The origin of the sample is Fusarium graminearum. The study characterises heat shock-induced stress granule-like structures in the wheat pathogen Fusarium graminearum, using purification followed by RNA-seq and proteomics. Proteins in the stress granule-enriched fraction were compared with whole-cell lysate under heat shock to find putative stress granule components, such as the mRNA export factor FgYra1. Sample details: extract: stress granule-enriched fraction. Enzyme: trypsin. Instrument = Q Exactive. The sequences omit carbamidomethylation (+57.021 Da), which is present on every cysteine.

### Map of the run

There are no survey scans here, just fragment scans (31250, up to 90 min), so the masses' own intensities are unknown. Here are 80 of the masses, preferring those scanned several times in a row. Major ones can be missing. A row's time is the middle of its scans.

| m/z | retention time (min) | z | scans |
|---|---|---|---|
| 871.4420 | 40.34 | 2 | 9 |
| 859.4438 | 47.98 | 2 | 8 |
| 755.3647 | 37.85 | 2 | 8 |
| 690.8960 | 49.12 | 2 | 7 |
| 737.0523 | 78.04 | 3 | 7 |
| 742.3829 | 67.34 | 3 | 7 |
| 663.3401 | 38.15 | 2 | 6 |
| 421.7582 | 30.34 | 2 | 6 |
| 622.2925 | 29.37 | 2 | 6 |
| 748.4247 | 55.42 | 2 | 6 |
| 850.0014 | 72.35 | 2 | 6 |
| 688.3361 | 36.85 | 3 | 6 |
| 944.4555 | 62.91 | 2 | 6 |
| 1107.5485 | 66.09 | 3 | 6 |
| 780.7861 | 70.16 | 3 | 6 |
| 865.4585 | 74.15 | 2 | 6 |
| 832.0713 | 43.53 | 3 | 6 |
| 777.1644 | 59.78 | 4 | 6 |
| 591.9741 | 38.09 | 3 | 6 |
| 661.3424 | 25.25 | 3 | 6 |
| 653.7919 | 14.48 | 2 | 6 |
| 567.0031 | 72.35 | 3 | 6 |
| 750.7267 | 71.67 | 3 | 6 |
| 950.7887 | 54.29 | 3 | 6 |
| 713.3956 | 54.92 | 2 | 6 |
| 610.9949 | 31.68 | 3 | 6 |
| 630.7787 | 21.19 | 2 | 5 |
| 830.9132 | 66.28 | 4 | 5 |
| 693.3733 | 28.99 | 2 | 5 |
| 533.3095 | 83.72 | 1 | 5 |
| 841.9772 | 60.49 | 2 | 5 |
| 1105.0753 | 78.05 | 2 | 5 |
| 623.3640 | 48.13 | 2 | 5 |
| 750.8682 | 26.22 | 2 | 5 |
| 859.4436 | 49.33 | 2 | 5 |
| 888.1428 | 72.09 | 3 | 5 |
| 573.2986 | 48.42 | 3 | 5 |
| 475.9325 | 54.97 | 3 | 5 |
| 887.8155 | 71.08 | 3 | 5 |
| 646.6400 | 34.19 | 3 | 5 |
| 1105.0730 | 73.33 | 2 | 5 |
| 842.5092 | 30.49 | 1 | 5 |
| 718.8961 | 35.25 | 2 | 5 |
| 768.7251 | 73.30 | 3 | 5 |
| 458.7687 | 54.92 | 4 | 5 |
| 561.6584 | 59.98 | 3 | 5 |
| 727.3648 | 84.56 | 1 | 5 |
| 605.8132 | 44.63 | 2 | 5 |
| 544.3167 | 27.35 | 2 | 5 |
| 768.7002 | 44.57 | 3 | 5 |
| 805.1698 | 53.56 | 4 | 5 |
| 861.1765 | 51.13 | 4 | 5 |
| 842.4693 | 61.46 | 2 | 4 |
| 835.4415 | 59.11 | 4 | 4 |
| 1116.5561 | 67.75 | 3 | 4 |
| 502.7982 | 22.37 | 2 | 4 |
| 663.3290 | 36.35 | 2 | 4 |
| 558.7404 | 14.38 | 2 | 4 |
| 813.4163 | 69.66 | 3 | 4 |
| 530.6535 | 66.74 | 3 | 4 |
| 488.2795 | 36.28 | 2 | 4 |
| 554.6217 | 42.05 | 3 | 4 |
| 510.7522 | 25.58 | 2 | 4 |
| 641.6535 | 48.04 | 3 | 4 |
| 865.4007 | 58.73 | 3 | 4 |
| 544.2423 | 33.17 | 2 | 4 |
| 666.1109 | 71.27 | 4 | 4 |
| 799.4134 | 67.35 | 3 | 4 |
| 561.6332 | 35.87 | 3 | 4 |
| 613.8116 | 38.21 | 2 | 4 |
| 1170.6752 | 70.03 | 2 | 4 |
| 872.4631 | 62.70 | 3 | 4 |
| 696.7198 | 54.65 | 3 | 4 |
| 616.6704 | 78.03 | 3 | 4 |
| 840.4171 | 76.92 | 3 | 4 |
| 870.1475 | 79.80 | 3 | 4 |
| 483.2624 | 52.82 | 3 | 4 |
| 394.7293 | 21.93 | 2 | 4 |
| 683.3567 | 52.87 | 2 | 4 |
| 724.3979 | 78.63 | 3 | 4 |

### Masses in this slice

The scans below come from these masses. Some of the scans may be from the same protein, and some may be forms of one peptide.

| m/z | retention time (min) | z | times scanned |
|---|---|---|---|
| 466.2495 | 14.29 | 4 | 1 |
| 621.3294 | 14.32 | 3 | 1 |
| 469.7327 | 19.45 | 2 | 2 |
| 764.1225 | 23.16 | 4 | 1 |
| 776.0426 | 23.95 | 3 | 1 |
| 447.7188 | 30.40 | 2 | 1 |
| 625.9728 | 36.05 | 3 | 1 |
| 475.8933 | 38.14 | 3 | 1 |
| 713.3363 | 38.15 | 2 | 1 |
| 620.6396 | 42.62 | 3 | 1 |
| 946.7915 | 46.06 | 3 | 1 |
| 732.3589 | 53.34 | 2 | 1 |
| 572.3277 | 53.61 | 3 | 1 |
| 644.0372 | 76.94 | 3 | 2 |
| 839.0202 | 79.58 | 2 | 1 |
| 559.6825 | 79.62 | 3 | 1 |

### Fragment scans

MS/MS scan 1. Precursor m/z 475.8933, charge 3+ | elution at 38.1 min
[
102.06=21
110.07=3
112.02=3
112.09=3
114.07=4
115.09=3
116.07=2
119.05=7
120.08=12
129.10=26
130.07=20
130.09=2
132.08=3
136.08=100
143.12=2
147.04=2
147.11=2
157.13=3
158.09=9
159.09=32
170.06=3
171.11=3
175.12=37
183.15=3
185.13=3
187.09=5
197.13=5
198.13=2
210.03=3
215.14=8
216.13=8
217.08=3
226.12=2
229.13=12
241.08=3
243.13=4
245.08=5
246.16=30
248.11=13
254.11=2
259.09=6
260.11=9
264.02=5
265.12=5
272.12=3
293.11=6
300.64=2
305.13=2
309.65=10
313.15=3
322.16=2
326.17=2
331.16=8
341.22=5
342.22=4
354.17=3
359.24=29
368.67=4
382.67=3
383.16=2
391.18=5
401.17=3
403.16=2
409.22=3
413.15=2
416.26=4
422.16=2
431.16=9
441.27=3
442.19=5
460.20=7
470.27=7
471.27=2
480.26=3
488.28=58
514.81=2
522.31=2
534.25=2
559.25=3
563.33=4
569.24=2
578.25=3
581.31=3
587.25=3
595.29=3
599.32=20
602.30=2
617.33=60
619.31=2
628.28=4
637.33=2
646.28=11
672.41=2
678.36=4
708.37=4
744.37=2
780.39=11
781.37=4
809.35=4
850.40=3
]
Peptide candidates: {"SKDEWYEEIAR": "99%"}
From: Protein phosphatase 2C homolog 2 (FUG_LOCUS35054, A0A2H3FTD4, Gibberella zeae)
Marked peaks: 136.08 (Y immonium); 617.33 (y5); 488.28 (y4); 175.12 (y1); 159.09 (W immonium); 246.16 (y2); 359.24 (y3); 102.06 (E immonium); 599.32 (y5-H2O); 229.13 (y2-NH3); 646.28 (b5); 780.39 (y6); 158.09 (y1-NH3); 431.16 (int. DEW); 215.14 (int. EI-CO); 331.16 (b3); 216.13 (b2); 460.20 (b4); 470.27 (y4-H2O); 293.11 (int. YE); 259.09 (int. EE); 245.08 (int. DE); 265.12 (int. YE-CO); 442.19 (b4-H2O); 243.13 (int. EI); 342.22 (y3-NH3); 809.35 (b6); 628.28 (b5-H2O); 157.13 (int. IA-CO); 313.15 (b3-H2O); 217.08 (int. DE-CO); 241.08 (int. EE-H2O); 112.09 (R-NH3 immonium); 185.13 (int. IA); 559.25 (int. KDEW); 198.13 (b2-H2O); 422.16 (int. YEE); 413.15 (int. DEW-H2O)

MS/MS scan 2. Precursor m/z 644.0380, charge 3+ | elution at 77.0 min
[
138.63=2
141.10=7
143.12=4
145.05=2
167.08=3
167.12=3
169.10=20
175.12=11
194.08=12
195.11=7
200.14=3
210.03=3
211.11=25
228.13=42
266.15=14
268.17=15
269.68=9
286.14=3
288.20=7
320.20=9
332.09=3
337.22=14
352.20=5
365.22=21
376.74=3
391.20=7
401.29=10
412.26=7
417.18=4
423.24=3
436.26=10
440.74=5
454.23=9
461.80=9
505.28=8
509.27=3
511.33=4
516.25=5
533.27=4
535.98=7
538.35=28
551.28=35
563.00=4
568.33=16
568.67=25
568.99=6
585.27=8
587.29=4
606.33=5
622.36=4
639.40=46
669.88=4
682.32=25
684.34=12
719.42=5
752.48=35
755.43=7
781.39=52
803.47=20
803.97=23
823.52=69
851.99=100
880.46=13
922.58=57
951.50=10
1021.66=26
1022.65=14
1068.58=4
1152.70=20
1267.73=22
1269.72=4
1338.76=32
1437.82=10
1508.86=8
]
Peptide candidates: {"VQPPAVADMVVALTHIIR": "99%"}
From: Uncharacterized protein (FUG_LOCUS416573, A0A4U9F4G2, Gibberella zeae)
Marked peaks: 851.99 (y16 2+); 823.52 (y7); 922.58 (y8); 639.40 (y5); 228.13 (b2); 551.28 (int. PPAVAD); 752.48 (y6); 1338.76 (y12); 538.35 (y4); 1021.66 (y9); 568.67 (y16 3+ isotope); 211.11 (b2-NH3); 803.97 (y15 2+ isotope); 1267.73 (y11); 365.22 (int. PPAV); 169.10 (int. PA); 1152.70 (y10); 803.47 (y15 2+); 568.33 (y16 3+); 268.17 (int. PAV); 266.15 (int. PPA); 175.12 (y1); 436.26 (int. PPAVA); 1437.82 (y13); 401.29 (y3); 320.20 (y5 2+); 461.80 (y8 2+); 269.68 (y4 2+); 454.23 (int. PAVAD); 585.27 (int. PAVADM); 1508.86 (y14); 141.10 (int. PA-CO); 535.98 (y15 3+); 412.26 (y7 2+); 288.20 (y2); 195.11 (int. PP); 719.42 (y13 2+); 352.20 (int. LTH); 669.88 (y12 2+); 417.18 (int. VADM); 622.36 (y5-NH3); 511.33 (y9 2+); 423.24 (int. ALTH); 376.74 (y6 2+); 286.14 (int. VAD); 200.14 (a2); 167.12 (int. PP-CO)

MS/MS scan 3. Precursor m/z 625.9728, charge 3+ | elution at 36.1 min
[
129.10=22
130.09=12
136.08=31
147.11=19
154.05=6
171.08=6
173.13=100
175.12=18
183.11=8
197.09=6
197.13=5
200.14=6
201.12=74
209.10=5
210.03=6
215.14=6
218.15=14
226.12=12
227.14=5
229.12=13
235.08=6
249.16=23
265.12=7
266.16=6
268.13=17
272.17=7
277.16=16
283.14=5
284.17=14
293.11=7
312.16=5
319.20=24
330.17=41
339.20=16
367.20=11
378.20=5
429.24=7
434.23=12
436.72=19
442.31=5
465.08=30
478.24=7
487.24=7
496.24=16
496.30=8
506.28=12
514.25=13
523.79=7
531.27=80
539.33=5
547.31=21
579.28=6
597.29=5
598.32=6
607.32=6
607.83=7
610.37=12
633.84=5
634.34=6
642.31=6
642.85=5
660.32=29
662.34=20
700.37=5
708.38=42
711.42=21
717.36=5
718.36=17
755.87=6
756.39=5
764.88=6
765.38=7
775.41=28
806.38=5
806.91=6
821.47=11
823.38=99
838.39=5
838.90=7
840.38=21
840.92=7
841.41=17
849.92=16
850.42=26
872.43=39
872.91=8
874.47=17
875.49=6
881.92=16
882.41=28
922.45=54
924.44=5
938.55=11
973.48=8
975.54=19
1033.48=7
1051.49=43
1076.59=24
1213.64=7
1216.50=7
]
Peptide candidates: {"ISM(ox)EDAHTTVLDLDTAK": "99%"}
From: Protein phosphatase 2C homolog 2 (FUG_LOCUS35054, A0A2H3FTD4, Gibberella zeae)
Marked peaks: 173.13 (a2); 201.12 (b2); 330.17 (int. LDT); 882.41 (y16 2+ isotope); 850.42 (y16-CH4SO 2+ isotope); 1076.59 (y10); 319.20 (y3); 129.10 (y1-H2O); 547.31 (y5); 662.34 (y6); 147.11 (y1); 975.54 (y9); 881.92 (y16 2+); 849.92 (y16-CH4SO 2+); 218.15 (y2); 130.09 (y1-NH3); 434.23 (y4); 872.91 (y16-H2O 2+); 183.11 (b2-H2O); 429.24 (y8-NH3 2+); 1213.64 (y11); 765.38 (y14 2+ isotope); 598.32 (y11-H2O 2+); 755.87 (y14-H2O 2+); 764.88 (y14 2+); 200.14 (y2-H2O); 634.34 (y12-NH3 2+); 209.10 (y4-NH3 2+); 312.16 (int. LDT-H2O); 642.85 (y12 2+); 633.84 (y12-H2O 2+)

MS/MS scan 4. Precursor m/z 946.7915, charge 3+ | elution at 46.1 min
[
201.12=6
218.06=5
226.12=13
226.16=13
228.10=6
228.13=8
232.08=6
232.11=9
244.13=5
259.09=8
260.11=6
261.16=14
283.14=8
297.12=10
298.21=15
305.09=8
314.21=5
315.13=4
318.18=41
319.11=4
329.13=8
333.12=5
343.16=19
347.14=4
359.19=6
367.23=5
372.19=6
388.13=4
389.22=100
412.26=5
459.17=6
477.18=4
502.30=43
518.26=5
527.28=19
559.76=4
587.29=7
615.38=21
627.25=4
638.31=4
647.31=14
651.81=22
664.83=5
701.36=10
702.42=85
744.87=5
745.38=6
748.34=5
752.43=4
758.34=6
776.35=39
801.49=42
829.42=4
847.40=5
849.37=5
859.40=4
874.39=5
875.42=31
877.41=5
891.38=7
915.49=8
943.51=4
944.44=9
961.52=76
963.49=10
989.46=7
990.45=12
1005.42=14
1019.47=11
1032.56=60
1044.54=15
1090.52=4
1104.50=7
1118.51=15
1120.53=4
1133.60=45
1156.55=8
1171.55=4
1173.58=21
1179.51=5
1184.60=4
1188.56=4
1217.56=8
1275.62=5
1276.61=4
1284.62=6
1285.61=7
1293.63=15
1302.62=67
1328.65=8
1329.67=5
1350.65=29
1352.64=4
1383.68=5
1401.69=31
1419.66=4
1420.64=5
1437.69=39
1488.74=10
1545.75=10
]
Peptide candidates: {"AILNDPKYEEEVSGCTACVSLIAGNK": "99%"}
From: Protein phosphatase 2C homolog 2 (FUG_LOCUS35054, A0A2H3FTD4, Gibberella zeae)
Marked peaks: 389.22 (y4); 702.42 (y7); 961.52 (y9); 1302.62 (b11); 1032.56 (y10); 1133.60 (y11); 502.30 (y5); 801.49 (y8); 318.18 (y3); 776.35 (int. PKYEEE); 1437.69 (y14); 1401.69 (b12); 1350.65 (y13); 651.81 (b11 2+); 1173.58 (b10); 615.38 (y6); 527.28 (b5); 343.16 (int. LND); 1293.63 (y12); 1044.54 (b9); 298.21 (b3); 647.31 (int. PKYEE); 261.16 (y2); 226.16 (int. PK); 1488.74 (b13); 1545.75 (b14); 701.36 (b12 2+); 232.11 (int. CV-CO); 1156.55 (y21 2+); 228.13 (int. LN); 915.49 (b8); 329.13 (int. CVS-H2O); 259.09 (int. EE); 305.09 (int. SGC); 1285.61 (b11-H2O isotope); 587.29 (b10 2+); 201.12 (int. SL); 745.38 (b13 2+ isotope); 372.19 (y4-NH3); 1284.62 (b11-H2O); 260.11 (int. CV); 232.08 (int. AC); 518.26 (int. PKYE); 1275.62 (y12-H2O); 1383.68 (b12-H2O); 412.26 (b4); 744.87 (b13 2+); 314.21 (int. SLI); 333.12 (int. CTA); 218.06 (int. GC); 244.13 (y2-NH3); 347.14 (int. CVS); 1276.61 (y12-NH3); 638.31 (y12-H2O 2+); 319.11 (int. GCT); 752.43 (b7); 943.51 (y9-H2O); 1419.66 (y14-H2O)

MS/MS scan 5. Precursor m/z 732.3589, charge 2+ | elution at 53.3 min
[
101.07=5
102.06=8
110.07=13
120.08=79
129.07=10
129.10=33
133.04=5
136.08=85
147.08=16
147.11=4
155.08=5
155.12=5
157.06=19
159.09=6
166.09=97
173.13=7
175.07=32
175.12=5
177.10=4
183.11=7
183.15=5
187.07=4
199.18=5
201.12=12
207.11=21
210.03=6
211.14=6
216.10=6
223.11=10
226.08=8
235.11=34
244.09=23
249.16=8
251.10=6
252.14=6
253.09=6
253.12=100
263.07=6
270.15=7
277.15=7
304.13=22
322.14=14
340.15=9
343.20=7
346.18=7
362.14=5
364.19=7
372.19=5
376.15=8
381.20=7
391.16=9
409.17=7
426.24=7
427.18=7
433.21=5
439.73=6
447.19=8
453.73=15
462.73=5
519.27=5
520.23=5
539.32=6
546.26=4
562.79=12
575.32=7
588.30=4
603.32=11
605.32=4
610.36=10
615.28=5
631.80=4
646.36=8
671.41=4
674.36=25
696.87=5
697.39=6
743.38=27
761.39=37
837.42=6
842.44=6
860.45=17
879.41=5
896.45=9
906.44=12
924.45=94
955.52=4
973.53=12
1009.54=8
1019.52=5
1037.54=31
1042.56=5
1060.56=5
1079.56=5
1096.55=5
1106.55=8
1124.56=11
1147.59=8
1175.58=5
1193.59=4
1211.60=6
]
Peptide candidates: unknown

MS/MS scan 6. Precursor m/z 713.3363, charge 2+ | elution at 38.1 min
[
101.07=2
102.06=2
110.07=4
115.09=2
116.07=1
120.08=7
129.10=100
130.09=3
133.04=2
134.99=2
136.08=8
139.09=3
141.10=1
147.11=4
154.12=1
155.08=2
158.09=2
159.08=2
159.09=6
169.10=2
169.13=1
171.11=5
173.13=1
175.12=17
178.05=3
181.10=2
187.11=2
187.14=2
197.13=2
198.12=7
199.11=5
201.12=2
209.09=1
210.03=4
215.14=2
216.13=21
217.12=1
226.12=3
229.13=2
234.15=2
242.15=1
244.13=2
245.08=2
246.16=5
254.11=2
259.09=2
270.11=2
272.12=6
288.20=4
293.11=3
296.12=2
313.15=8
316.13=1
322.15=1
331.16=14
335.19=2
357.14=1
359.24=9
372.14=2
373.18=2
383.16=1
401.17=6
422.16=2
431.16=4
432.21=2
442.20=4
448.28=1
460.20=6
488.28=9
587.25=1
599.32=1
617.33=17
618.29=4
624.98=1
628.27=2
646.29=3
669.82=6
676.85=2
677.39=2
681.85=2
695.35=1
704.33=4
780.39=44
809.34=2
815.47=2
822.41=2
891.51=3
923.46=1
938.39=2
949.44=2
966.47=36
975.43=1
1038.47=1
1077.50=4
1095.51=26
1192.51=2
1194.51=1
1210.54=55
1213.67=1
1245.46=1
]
The same neutral mass as scan 1, in a different charge state and at about the same time. The peaks in common include scan 1's b4, b5, y1, y2, y3, y4, y5 and y6.
Peptide candidates: {"SKDEWYEEIAR": "99%"}
From: Protein phosphatase 2C homolog 2 (FUG_LOCUS35054, A0A2H3FTD4, Gibberella zeae)
Marked peaks: 1210.54 (y9); 780.39 (y6); 966.47 (y7); 1095.51 (y8); 216.13 (b2); 175.12 (y1); 617.33 (y5); 331.16 (b3); 488.28 (y4); 359.24 (y3); 136.08 (Y immonium); 313.15 (b3-H2O); 198.12 (b2-H2O); 669.82 (y10 2+); 159.09 (W immonium); 460.20 (b4); 246.16 (y2); 199.11 (b2-NH3); 1077.50 (y8-H2O); 704.33 (precursor-H2O 2+); 618.29 (a5); 431.16 (int. DEW); 442.20 (b4-H2O); 646.29 (b5); 293.11 (int. YE); 229.13 (y2-NH3); 432.21 (a4); 259.09 (int. EE); 102.06 (E immonium); 422.16 (int. YEE); 938.39 (b7); 949.44 (y7-NH3); 628.27 (b5-H2O); 245.08 (int. DE); 244.13 (int. KD); 158.09 (y1-NH3); 373.18 (int. KDE); 599.32 (y5-H2O); 316.13 (int. EW)

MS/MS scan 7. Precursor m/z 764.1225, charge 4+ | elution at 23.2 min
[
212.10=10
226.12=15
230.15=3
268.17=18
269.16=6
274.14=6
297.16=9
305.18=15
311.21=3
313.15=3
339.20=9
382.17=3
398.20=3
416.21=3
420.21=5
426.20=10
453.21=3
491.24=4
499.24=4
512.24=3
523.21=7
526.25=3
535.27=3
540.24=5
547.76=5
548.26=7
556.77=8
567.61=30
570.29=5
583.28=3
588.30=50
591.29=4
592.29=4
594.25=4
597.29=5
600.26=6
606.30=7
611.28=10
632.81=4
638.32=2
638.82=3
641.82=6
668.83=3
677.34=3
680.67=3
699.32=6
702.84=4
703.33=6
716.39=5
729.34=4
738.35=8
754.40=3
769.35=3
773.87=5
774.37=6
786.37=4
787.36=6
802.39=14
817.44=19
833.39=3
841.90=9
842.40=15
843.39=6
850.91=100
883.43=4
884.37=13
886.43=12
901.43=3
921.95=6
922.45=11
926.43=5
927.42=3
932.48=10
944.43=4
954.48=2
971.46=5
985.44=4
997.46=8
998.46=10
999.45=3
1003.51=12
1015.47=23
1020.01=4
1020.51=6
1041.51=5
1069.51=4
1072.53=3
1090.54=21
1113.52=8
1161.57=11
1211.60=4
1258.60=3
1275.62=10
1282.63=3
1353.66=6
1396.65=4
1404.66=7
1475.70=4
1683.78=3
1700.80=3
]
Peptide candidates: {"NPTSAEKDTAPVAAPGAAENASADTKPADSAK": "99%"}
From: Protein phosphatase 2C homolog 2 (FUG_LOCUS35054, A0A2H3FTD4, Gibberella zeae)
Marked peaks: 850.91 (y18 2+); 588.30 (y6); 567.61 (y18 3+); 1015.47 (b10); 1090.54 (y11); 817.44 (y8); 268.17 (int. APV); 842.40 (y18-NH3 2+); 226.12 (int. APG); 305.18 (y3); 802.39 (y17 2+); 886.43 (y19 2+); 1003.51 (y10); 922.45 (y20 2+ isotope); 1161.57 (y12); 1275.62 (y13); 212.10 (b2); 426.20 (int. PGAAE); 932.48 (y9); 998.46 (b10-H2O isotope); 339.20 (int. APVA); 297.16 (int. AAPG); 841.90 (y18-H2O 2+); 997.46 (b10-H2O); 738.35 (y15 2+); 556.77 (b11 2+); 1404.66 (y14); 548.26 (b11-NH3 2+); 606.30 (b12 2+); 921.95 (y20 2+); 774.37 (y16 2+ isotope); 703.33 (y14 2+ isotope); 600.26 (b6); 1020.51 (y22 2+ isotope); 641.82 (b13 2+); 1353.66 (b14); 843.39 (b8); 773.87 (y16 2+); 570.29 (y6-H2O); 716.39 (y7); 926.43 (b9-H2O); 420.21 (y4); 597.29 (b12-H2O 2+); 540.24 (int. PGAAEN); 547.76 (b11-H2O 2+); 1020.01 (y22 2+); 1211.60 (b12); 702.84 (y14 2+); 1475.70 (y15); 632.81 (b13-H2O 2+); 944.43 (b9); 499.24 (b10-H2O 2+); 591.29 (y19 3+); 729.34 (y15-H2O 2+); 677.34 (b14 2+); 1700.80 (y18); 453.21 (b5-H2O); 1282.63 (b13); 1072.53 (y11-H2O); 638.82 (y13 2+ isotope); 416.21 (int. SAEK); 1258.60 (y13-NH3); 313.15 (b3); 382.17 (b4-H2O); 668.83 (b14-NH3 2+); 230.15 (int. TK); 1683.78 (y18-NH3); 638.32 (y13 2+)

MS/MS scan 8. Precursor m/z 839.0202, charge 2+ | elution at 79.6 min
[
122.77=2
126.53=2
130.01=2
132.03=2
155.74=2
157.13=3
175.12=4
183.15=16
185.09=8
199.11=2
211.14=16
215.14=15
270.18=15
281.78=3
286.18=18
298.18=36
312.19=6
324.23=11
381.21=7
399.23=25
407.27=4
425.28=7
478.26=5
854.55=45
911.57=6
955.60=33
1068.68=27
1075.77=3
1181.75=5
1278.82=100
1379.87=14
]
Peptide candidates: {"(ac)-AAITPILTPALLATIR": "99%"}
From: Carboxymuconolactone decarboxylase-like domain-containing protein (FUG_LOCUS512004, A0A4E9EKL2, Gibberella zeae)
Marked peaks: 1278.82 (y12); 854.55 (y8); 298.18 (b3); 955.60 (y9); 1068.68 (y10); 399.23 (b4); 286.18 (int. AIT); 183.15 (int. PI-CO); 211.14 (int. PI); 215.14 (int. IT); 270.18 (a3); 1379.87 (y13); 324.23 (int. PIL); 185.09 (b2); 425.28 (int. ITPI); 381.21 (b4-H2O); 312.19 (int. ITP); 478.26 (b5-H2O); 1181.75 (y11); 175.12 (y1); 199.11 (int. TP)

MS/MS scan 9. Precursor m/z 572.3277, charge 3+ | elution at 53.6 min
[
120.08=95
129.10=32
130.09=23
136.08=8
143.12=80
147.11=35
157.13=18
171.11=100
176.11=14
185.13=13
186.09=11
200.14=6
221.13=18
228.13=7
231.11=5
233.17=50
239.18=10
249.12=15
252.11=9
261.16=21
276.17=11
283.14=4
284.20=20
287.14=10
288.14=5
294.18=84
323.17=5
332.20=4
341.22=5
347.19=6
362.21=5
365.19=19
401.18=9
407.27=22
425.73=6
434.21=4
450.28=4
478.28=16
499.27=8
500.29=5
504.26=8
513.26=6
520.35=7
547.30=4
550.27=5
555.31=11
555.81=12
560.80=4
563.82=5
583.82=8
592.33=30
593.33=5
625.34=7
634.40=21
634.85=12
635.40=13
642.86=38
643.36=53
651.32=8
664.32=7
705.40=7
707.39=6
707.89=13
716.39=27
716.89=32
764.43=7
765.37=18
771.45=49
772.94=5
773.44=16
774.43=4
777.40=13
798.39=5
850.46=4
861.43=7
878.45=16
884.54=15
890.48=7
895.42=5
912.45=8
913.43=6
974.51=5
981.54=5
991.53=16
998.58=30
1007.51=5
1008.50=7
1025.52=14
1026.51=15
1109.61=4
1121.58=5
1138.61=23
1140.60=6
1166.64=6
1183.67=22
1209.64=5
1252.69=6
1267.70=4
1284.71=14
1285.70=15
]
Peptide candidates: {"VALFTGQNIHNIIFK": "99%"}
From: Protein phosphatase 2C homolog 2 (FUG_LOCUS35054, A0A2H3FTD4, Gibberella zeae)
Marked peaks: 171.11 (b2); 120.08 (F immonium); 294.18 (y2); 143.12 (a2); 643.36 (y11 2+ isotope); 233.17 (int. LF-CO); 771.45 (y6); 642.86 (y11 2+); 147.11 (y1); 716.89 (y12 2+ isotope); 129.10 (y1-H2O); 592.33 (y10 2+); 998.58 (y8); 716.39 (y12 2+); 130.09 (y1-NH3); 407.27 (y3); 1183.67 (y10); 261.16 (int. LF); 284.20 (b3); 365.19 (int. NIH); 157.13 (int. AL-CO); 221.13 (int. FT-CO); 478.28 (int. IHNI); 249.12 (int. FT); 884.54 (y7); 1284.71 (y11); 185.13 (int. AL); 555.81 (y9-NH3 2+ isotope); 186.09 (int. GQ); 276.17 (y2-H2O); 555.31 (y9-NH3 2+); 287.14 (int. TGQ); 401.18 (int. TGQN); 252.11 (int. HN); 583.82 (y10-NH3 2+); 520.35 (y4); 228.13 (int. NI); 1166.64 (y10-NH3); 707.39 (y12-H2O 2+); 200.14 (int. NI-CO); 772.94 (y13 2+); 362.21 (int. LFT); 231.11 (int. FT-H2O); 341.22 (int. NII); 563.82 (y9 2+); 332.20 (int. ALF); 434.21 (int. FTGQ); 1109.61 (y9-NH3)

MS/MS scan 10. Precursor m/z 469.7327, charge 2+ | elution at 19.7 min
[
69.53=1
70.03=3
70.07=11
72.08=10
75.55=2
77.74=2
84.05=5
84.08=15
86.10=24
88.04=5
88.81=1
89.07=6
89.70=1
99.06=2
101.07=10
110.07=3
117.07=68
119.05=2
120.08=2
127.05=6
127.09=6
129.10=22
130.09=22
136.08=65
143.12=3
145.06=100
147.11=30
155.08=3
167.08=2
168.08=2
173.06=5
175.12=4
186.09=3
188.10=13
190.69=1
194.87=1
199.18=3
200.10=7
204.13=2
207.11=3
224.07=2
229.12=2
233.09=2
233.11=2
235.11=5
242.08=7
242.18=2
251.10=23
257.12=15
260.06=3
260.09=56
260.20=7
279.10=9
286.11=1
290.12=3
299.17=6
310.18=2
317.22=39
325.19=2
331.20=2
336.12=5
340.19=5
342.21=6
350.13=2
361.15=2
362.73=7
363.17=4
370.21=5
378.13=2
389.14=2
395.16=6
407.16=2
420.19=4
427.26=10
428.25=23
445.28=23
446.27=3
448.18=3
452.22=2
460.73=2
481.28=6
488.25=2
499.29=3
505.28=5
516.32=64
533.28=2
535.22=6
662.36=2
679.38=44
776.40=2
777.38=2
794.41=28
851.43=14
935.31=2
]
Peptide candidates: {"SGDYAQGLK": "99%"}
From: Protein phosphatase 2C homolog 2 (FUG_LOCUS35054, A0A2H3FTD4, Gibberella zeae)
Marked peaks: 145.06 (b2); 117.07 (a2); 136.08 (Y immonium); 516.32 (y5); 260.09 (b3); 679.38 (y6); 317.22 (y3); 147.11 (y1); 794.41 (y7); 86.10 (L/I immonium); 251.10 (int. DY-CO); 428.25 (y4-NH3); 445.28 (y4); 130.09 (y1-NH3); 129.10 (y1-H2O); 257.12 (int. AQG); 84.08 (K-NH3 immonium); 851.43 (y8); 101.07 (Q immonium); 427.26 (y4-H2O); 279.10 (int. DY); 200.10 (int. AQ); 260.20 (y2); 242.08 (b3-H2O); 299.17 (int. QGL); 127.05 (b2-H2O); 88.04 (D immonium); 235.11 (int. YA); 370.21 (int. AQGL); 84.05 (Q-NH3 immonium); 340.19 (y6 2+); 336.12 (int. GDY); 173.06 (int. GD); 363.17 (int. YAQ); 420.19 (int. YAQG); 499.29 (y5-NH3); 186.09 (int. QG); 207.11 (int. YA-CO); 350.13 (int. DYA); 777.38 (y7-NH3); 662.36 (y6-NH3); 776.40 (y7-H2O); 242.18 (y2-H2O); 460.73 (precursor-H2O 2+); 407.16 (int. GDYA)

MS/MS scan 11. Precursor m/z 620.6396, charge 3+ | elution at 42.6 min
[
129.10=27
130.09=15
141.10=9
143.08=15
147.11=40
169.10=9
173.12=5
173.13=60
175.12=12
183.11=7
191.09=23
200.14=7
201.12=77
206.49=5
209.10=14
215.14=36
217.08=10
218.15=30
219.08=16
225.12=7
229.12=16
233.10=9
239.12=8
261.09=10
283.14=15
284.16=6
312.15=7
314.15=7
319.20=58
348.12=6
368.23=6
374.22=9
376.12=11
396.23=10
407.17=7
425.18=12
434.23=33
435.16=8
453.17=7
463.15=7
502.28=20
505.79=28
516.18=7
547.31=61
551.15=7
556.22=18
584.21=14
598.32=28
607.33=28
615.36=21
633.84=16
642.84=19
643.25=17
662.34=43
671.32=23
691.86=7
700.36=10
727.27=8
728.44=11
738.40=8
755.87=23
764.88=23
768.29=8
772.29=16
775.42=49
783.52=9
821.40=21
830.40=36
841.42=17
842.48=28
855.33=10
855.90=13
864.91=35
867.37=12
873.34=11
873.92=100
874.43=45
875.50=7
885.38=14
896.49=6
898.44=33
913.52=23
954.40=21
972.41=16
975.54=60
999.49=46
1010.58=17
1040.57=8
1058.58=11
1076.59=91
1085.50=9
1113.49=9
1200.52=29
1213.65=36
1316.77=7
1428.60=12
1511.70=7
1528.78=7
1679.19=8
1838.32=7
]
Against scan 3, this peptide measures about 16.00 Da lighter. Shared peaks include that scan's y4, y5, y6, y9, y10, y11, y12 2+ and y14 2+. Moved by the same mass, divided by the ion's charge: that scan's y16 2+ to 873.92.
Peptide candidates: {"ISMEDAHTTVLDLDTAK": "99%"}
From: Protein phosphatase 2C homolog 2 (FUG_LOCUS35054, A0A2H3FTD4, Gibberella zeae)
Marked peaks: 873.92 (y16 2+); 1076.59 (y10); 201.12 (b2); 547.31 (y5); 173.13 (a2); 975.54 (y9); 319.20 (y3); 775.42 (y7); 662.34 (y6); 147.11 (y1); 830.40 (y15 2+); 1213.65 (y11); 864.91 (y16-H2O 2+); 434.23 (y4); 218.15 (y2); 607.33 (y11 2+); 598.32 (y11-H2O 2+); 129.10 (y1-H2O); 755.87 (y14-H2O 2+); 764.88 (y14 2+); 191.09 (int. SM-CO); 821.40 (y15-H2O 2+); 642.84 (y12 2+); 633.84 (y12-H2O 2+); 229.12 (int. LD); 219.08 (int. SM); 130.09 (y1-NH3); 209.10 (y4-NH3 2+); 885.38 (b8); 867.37 (b8-H2O); 425.18 (int. DAHT); 376.12 (int. MED); 1058.58 (y10-H2O); 261.09 (int. ME); 217.08 (int. DT); 700.36 (y13 2+); 1085.50 (b10); 233.10 (int. ME-CO); 239.12 (int. HT); 463.15 (int. SMED); 314.15 (b3-H2O); 453.17 (int. EDAH); 183.11 (b2-H2O); 200.14 (y2-H2O); 348.12 (int. SME)

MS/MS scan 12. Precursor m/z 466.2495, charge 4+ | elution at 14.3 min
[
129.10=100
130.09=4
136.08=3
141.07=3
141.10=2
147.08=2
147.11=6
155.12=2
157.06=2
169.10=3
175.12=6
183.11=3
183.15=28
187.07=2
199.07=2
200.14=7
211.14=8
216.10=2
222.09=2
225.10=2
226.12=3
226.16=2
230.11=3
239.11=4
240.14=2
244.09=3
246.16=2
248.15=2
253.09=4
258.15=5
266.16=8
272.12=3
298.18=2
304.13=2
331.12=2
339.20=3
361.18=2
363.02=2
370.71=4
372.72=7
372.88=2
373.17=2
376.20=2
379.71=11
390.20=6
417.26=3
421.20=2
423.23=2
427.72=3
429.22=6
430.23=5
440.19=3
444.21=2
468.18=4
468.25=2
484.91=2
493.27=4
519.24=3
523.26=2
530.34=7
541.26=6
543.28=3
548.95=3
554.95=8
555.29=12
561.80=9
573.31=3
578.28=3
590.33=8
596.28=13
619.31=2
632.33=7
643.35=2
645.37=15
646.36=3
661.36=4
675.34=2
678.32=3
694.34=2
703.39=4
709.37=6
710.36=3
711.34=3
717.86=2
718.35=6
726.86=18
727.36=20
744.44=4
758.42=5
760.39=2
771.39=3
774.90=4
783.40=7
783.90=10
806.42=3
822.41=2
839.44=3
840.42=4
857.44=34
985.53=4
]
Peptide candidates: {"AKPLSQDHKPQLENEK": "99%"}
From: Protein phosphatase 2C homolog 2 (FUG_LOCUS35054, A0A2H3FTD4, Gibberella zeae)
Marked peaks: 129.10 (y1-H2O); 857.44 (y7); 727.36 (y12 2+ isotope); 726.86 (y12 2+); 555.29 (y14 3+ isotope); 783.90 (y13 2+ isotope); 561.80 (y9 2+); 554.95 (y14 3+); 783.40 (y13 2+); 632.33 (y5); 200.14 (b2); 147.11 (y1); 390.20 (y3); 718.35 (y12-NH3 2+); 541.26 (int. PLSQD); 429.22 (y7 2+); 258.15 (y2-H2O); 130.09 (y1-NH3); 370.71 (b7 2+); 493.27 (y8 2+); 985.53 (y8); 468.18 (int. SQDH); 840.42 (y7-NH3); 774.90 (y13-NH3 2+); 183.11 (b2-NH3); 678.32 (int. PLSQDH); 519.24 (y4); 339.20 (int. PQL); 717.86 (y12-H2O 2+); 331.12 (int. SQD); 484.91 (y12 3+); 760.39 (y6); 298.18 (int. PLS); 619.31 (y10 2+); 468.25 (int. PQLE); 444.21 (int. LSQD); 373.17 (y3-NH3)

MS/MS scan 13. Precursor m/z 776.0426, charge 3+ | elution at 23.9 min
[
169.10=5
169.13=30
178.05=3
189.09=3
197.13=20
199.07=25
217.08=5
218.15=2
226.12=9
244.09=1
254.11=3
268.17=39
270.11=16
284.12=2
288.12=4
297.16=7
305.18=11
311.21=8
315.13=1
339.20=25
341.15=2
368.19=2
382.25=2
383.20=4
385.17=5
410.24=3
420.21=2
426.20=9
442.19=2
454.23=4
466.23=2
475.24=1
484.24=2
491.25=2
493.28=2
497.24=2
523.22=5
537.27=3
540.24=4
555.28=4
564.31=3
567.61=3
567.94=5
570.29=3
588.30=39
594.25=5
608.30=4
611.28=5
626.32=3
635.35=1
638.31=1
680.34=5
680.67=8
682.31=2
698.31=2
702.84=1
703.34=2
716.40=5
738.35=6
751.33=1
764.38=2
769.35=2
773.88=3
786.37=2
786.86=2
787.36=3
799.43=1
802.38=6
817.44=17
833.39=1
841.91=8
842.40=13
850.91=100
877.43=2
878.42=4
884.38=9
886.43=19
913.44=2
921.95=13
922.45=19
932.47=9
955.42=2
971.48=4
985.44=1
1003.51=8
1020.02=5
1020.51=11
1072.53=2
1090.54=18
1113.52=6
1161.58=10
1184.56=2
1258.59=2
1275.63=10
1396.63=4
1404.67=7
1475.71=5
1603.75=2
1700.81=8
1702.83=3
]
Against scan 7, the neutral mass is about 727.35 Da lighter. Shared peaks include scan 7's y15 2+, y16 2+, y17 2+, y18, y18 2+, y19 2+, y20 2+ and y22 2+. Moved by the same mass: scan 7's b9 to 217.08 (b2 here), b10 to 288.12 (b3 here), b12 to 484.24 (b5 here), b13 to 555.28 (b6 here), b14 to 626.32 (b7 here).
Peptide candidates: {"DTAPVAAPGAAENASADTKPADSAK": "99%"}
From: Protein phosphatase 2C homolog 2 (FUG_LOCUS35054, A0A2H3FTD4, Gibberella zeae)
Marked peaks: 850.91 (y18 2+); 588.30 (y6); 268.17 (int. APV); 169.13 (int. PV-CO); 199.07 (b2-H2O); 339.20 (int. APVA); 197.13 (int. PV); 922.45 (y20 2+ isotope); 886.43 (y19 2+); 1090.54 (y11); 817.44 (y8); 270.11 (b3-H2O); 842.40 (y18-NH3 2+); 921.95 (y20 2+); 305.18 (y3); 1161.58 (y12); 1275.63 (y13); 932.47 (y9); 226.12 (int. APG); 426.20 (int. PGAAE); 680.67 (y22 3+ isotope); 841.91 (y18-H2O 2+); 1700.81 (y18); 1003.51 (y10); 1404.67 (y14); 297.16 (int. AAPG); 738.35 (y15 2+); 802.38 (y17 2+); 1020.02 (y22 2+); 1475.71 (y15); 680.34 (y22 3+); 385.17 (b4); 169.10 (int. AP); 716.40 (y7); 217.08 (b2); 555.28 (b6); 608.30 (b7-H2O); 540.24 (int. PGAAEN); 971.48 (y21 2+); 288.12 (b3); 537.27 (b6-H2O); 189.09 (a2); 626.32 (b7); 773.88 (y16 2+); 570.29 (y6-H2O); 877.43 (y19-H2O 2+); 466.23 (b5-H2O); 484.24 (b5); 442.19 (int. PADSA); 218.15 (y2); 284.12 (int. PAD); 420.21 (y4); 491.25 (y5); 1603.75 (y17); 1072.53 (y11-H2O); 703.34 (y14 2+ isotope); 1258.59 (y13-NH3); 913.44 (y20-NH3 2+); 493.28 (int. PVAAPG); 799.43 (y8-H2O); 702.84 (y14 2+); 315.13 (int. AEN); 244.09 (int. EN); 638.31 (y13 2+)

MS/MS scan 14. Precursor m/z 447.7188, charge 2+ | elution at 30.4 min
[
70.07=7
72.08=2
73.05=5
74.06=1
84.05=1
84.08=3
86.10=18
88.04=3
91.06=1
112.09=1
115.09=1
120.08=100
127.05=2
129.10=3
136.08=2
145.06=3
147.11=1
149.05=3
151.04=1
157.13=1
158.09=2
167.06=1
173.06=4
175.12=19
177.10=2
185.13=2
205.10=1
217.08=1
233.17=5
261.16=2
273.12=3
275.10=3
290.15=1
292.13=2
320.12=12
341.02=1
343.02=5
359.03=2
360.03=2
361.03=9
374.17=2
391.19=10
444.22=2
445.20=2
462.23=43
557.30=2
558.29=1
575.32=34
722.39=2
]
Peptide candidates: {"DGFLATDR": "99%"}
From: Protein phosphatase 2C homolog 2 (FUG_LOCUS35054, A0A2H3FTD4, Gibberella zeae)
Marked peaks: 120.08 (F immonium); 462.23 (y4); 575.32 (y5); 175.12 (y1); 86.10 (L/I immonium); 320.12 (b3); 391.19 (y3); 233.17 (int. FL-CO); 173.06 (b2); 88.04 (a1); 145.06 (a2); 273.12 (y2-NH3); 177.10 (int. GF-CO); 444.22 (y4-H2O); 292.13 (a3); 261.16 (int. FL); 374.17 (y3-NH3); 445.20 (y4-NH3); 557.30 (y5-H2O); 158.09 (y1-NH3); 722.39 (y6); 185.13 (int. LA); 112.09 (R-NH3 immonium); 157.13 (int. LA-CO); 290.15 (y2); 74.06 (T immonium); 558.29 (y5-NH3); 217.08 (int. TD); 205.10 (int. GF)

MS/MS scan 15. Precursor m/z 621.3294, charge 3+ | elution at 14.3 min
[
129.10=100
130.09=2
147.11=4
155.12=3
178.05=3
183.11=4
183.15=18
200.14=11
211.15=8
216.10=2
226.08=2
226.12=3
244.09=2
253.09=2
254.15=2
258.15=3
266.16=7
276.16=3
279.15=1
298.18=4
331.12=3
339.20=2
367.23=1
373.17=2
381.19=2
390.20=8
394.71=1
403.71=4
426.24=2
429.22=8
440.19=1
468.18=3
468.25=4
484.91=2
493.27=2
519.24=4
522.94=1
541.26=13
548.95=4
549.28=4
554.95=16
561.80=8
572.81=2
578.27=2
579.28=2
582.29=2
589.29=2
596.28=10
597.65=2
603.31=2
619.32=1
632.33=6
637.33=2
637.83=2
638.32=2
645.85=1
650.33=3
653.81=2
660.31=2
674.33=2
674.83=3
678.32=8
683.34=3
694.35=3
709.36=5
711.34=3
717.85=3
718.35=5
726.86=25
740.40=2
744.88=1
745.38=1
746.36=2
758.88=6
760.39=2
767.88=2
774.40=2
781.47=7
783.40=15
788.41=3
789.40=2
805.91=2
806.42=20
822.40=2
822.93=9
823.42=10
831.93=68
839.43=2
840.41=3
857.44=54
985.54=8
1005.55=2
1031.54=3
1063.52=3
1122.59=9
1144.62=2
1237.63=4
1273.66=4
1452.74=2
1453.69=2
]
The same neutral mass as scan 12, at another charge and at about the same time. Recurring here: that scan's y7 2+, y8, y8 2+, y9 2+, y10 2+, y12 2+, y13 2+ and y14 3+.
Peptide candidates: {"AKPLSQDHKPQLENEK": "99%"}
From: Protein phosphatase 2C homolog 2 (FUG_LOCUS35054, A0A2H3FTD4, Gibberella zeae)
Marked peaks: 129.10 (y1-H2O); 831.93 (y14 2+); 857.44 (y7); 726.86 (y12 2+); 183.15 (int. PL-CO); 554.95 (y14 3+); 783.40 (y13 2+); 541.26 (int. PLSQD); 200.14 (b2); 823.42 (y14-NH3 2+); 1122.59 (y9); 822.93 (y14-H2O 2+); 211.15 (int. PL); 985.54 (y8); 390.20 (y3); 561.80 (y9 2+); 429.22 (y7 2+); 678.32 (int. PLSQDH); 266.16 (int. HK); 632.33 (y5); 718.35 (y12-NH3 2+); 519.24 (y4); 147.11 (y1); 1237.63 (y10); 468.25 (int. PQLE); 298.18 (int. PLS); 183.11 (b2-NH3); 840.41 (y7-NH3); 468.18 (int. SQDH); 683.34 (y11 2+); 717.85 (y12-H2O 2+); 226.12 (int. PQ); 331.12 (int. SQD); 674.83 (y11-NH3 2+); 276.16 (y2); 711.34 (int. PQLENE); 258.15 (y2-H2O); 1005.55 (b9); 130.09 (y1-NH3); 373.17 (y3-NH3); 244.09 (int. QD); 839.43 (y7-H2O); 774.40 (y13-H2O 2+); 493.27 (y8 2+); 381.19 (int. DHK); 216.10 (int. SQ); 674.33 (y11-H2O 2+); 740.40 (b7); 760.39 (y6); 253.09 (int. DH); 597.65 (y15 3+); 339.20 (int. PQL); 582.29 (int. PQLEN); 619.32 (y10 2+)

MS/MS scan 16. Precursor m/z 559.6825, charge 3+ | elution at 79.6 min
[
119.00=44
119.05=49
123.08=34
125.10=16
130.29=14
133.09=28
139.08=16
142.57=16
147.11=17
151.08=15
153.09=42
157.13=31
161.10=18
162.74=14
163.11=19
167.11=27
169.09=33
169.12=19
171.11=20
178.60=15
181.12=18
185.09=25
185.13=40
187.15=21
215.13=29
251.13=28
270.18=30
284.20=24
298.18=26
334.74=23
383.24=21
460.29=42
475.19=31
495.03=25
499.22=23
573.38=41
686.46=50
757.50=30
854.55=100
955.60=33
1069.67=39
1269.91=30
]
Same neutral mass as scan 8, at another charge and at about the same time. Shared peaks include that scan's b2, b3, y8 and y9.
Peptide candidates: {"(ac)-AAITPILTPALLATIR": "99%"}
From: Carboxymuconolactone decarboxylase-like domain-containing protein (FUG_LOCUS512004, A0A4E9EKL2, Gibberella zeae)
Marked peaks: 854.55 (y8); 686.46 (y6); 460.29 (y4); 573.38 (y5); 955.60 (y9); 757.50 (y7); 270.18 (a3); 298.18 (b3); 185.09 (b2)

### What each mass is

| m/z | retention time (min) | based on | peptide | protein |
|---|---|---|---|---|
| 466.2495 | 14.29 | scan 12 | AKPLSQDHKPQLENEK | Protein phosphatase 2C homolog 2 (A0A2H3FTD4) |
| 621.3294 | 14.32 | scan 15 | AKPLSQDHKPQLENEK | Protein phosphatase 2C homolog 2 (A0A2H3FTD4) |
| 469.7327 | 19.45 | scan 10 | SGDYAQGLK | Protein phosphatase 2C homolog 2 (A0A2H3FTD4) |
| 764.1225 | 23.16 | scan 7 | NPTSAEKDTAPVAAPGAAENASADTKPADSAK | Protein phosphatase 2C homolog 2 (A0A2H3FTD4) |
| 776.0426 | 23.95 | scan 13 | DTAPVAAPGAAENASADTKPADSAK | Protein phosphatase 2C homolog 2 (A0A2H3FTD4) |
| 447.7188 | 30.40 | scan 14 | DGFLATDR | Protein phosphatase 2C homolog 2 (A0A2H3FTD4) |
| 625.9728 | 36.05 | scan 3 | ISM(ox)EDAHTTVLDLDTAK | Protein phosphatase 2C homolog 2 (A0A2H3FTD4) |
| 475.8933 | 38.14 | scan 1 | SKDEWYEEIAR | Protein phosphatase 2C homolog 2 (A0A2H3FTD4) |
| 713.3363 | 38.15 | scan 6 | SKDEWYEEIAR | Protein phosphatase 2C homolog 2 (A0A2H3FTD4) |
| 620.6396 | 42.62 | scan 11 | ISMEDAHTTVLDLDTAK | Protein phosphatase 2C homolog 2 (A0A2H3FTD4) |
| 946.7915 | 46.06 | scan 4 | AILNDPKYEEEVSGCTACVSLIAGNK | Protein phosphatase 2C homolog 2 (A0A2H3FTD4) |
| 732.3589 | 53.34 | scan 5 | unknown | - |
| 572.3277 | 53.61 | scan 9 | VALFTGQNIHNIIFK | Protein phosphatase 2C homolog 2 (A0A2H3FTD4) |
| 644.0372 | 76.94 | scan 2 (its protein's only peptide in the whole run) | VQPPAVADMVVALTHIIR | Uncharacterized protein (A0A4U9F4G2) (rests on one peptide) |
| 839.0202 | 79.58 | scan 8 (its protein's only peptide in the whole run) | (ac)-AAITPILTPALLATIR | Carboxymuconolactone decarboxylase-like domain-containing protein (A0A4E9EKL2) (rests on one peptide) |
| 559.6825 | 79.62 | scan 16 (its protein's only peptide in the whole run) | (ac)-AAITPILTPALLATIR | Carboxymuconolactone decarboxylase-like domain-containing protein (A0A4E9EKL2) (rests on one peptide) |

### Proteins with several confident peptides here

- Scans 1, 3, 4, 6, 7, 9, 10, 11, 12, 13, 14 and 15: 9 peptides of Protein phosphatase 2C homolog 2 (FUG_LOCUS35054, A0A2H3FTD4, Gibberella zeae). These scans cover residues 34-50, 70-84, 90-132, 151-166, 295-305 and 393-424 of its 430 residues.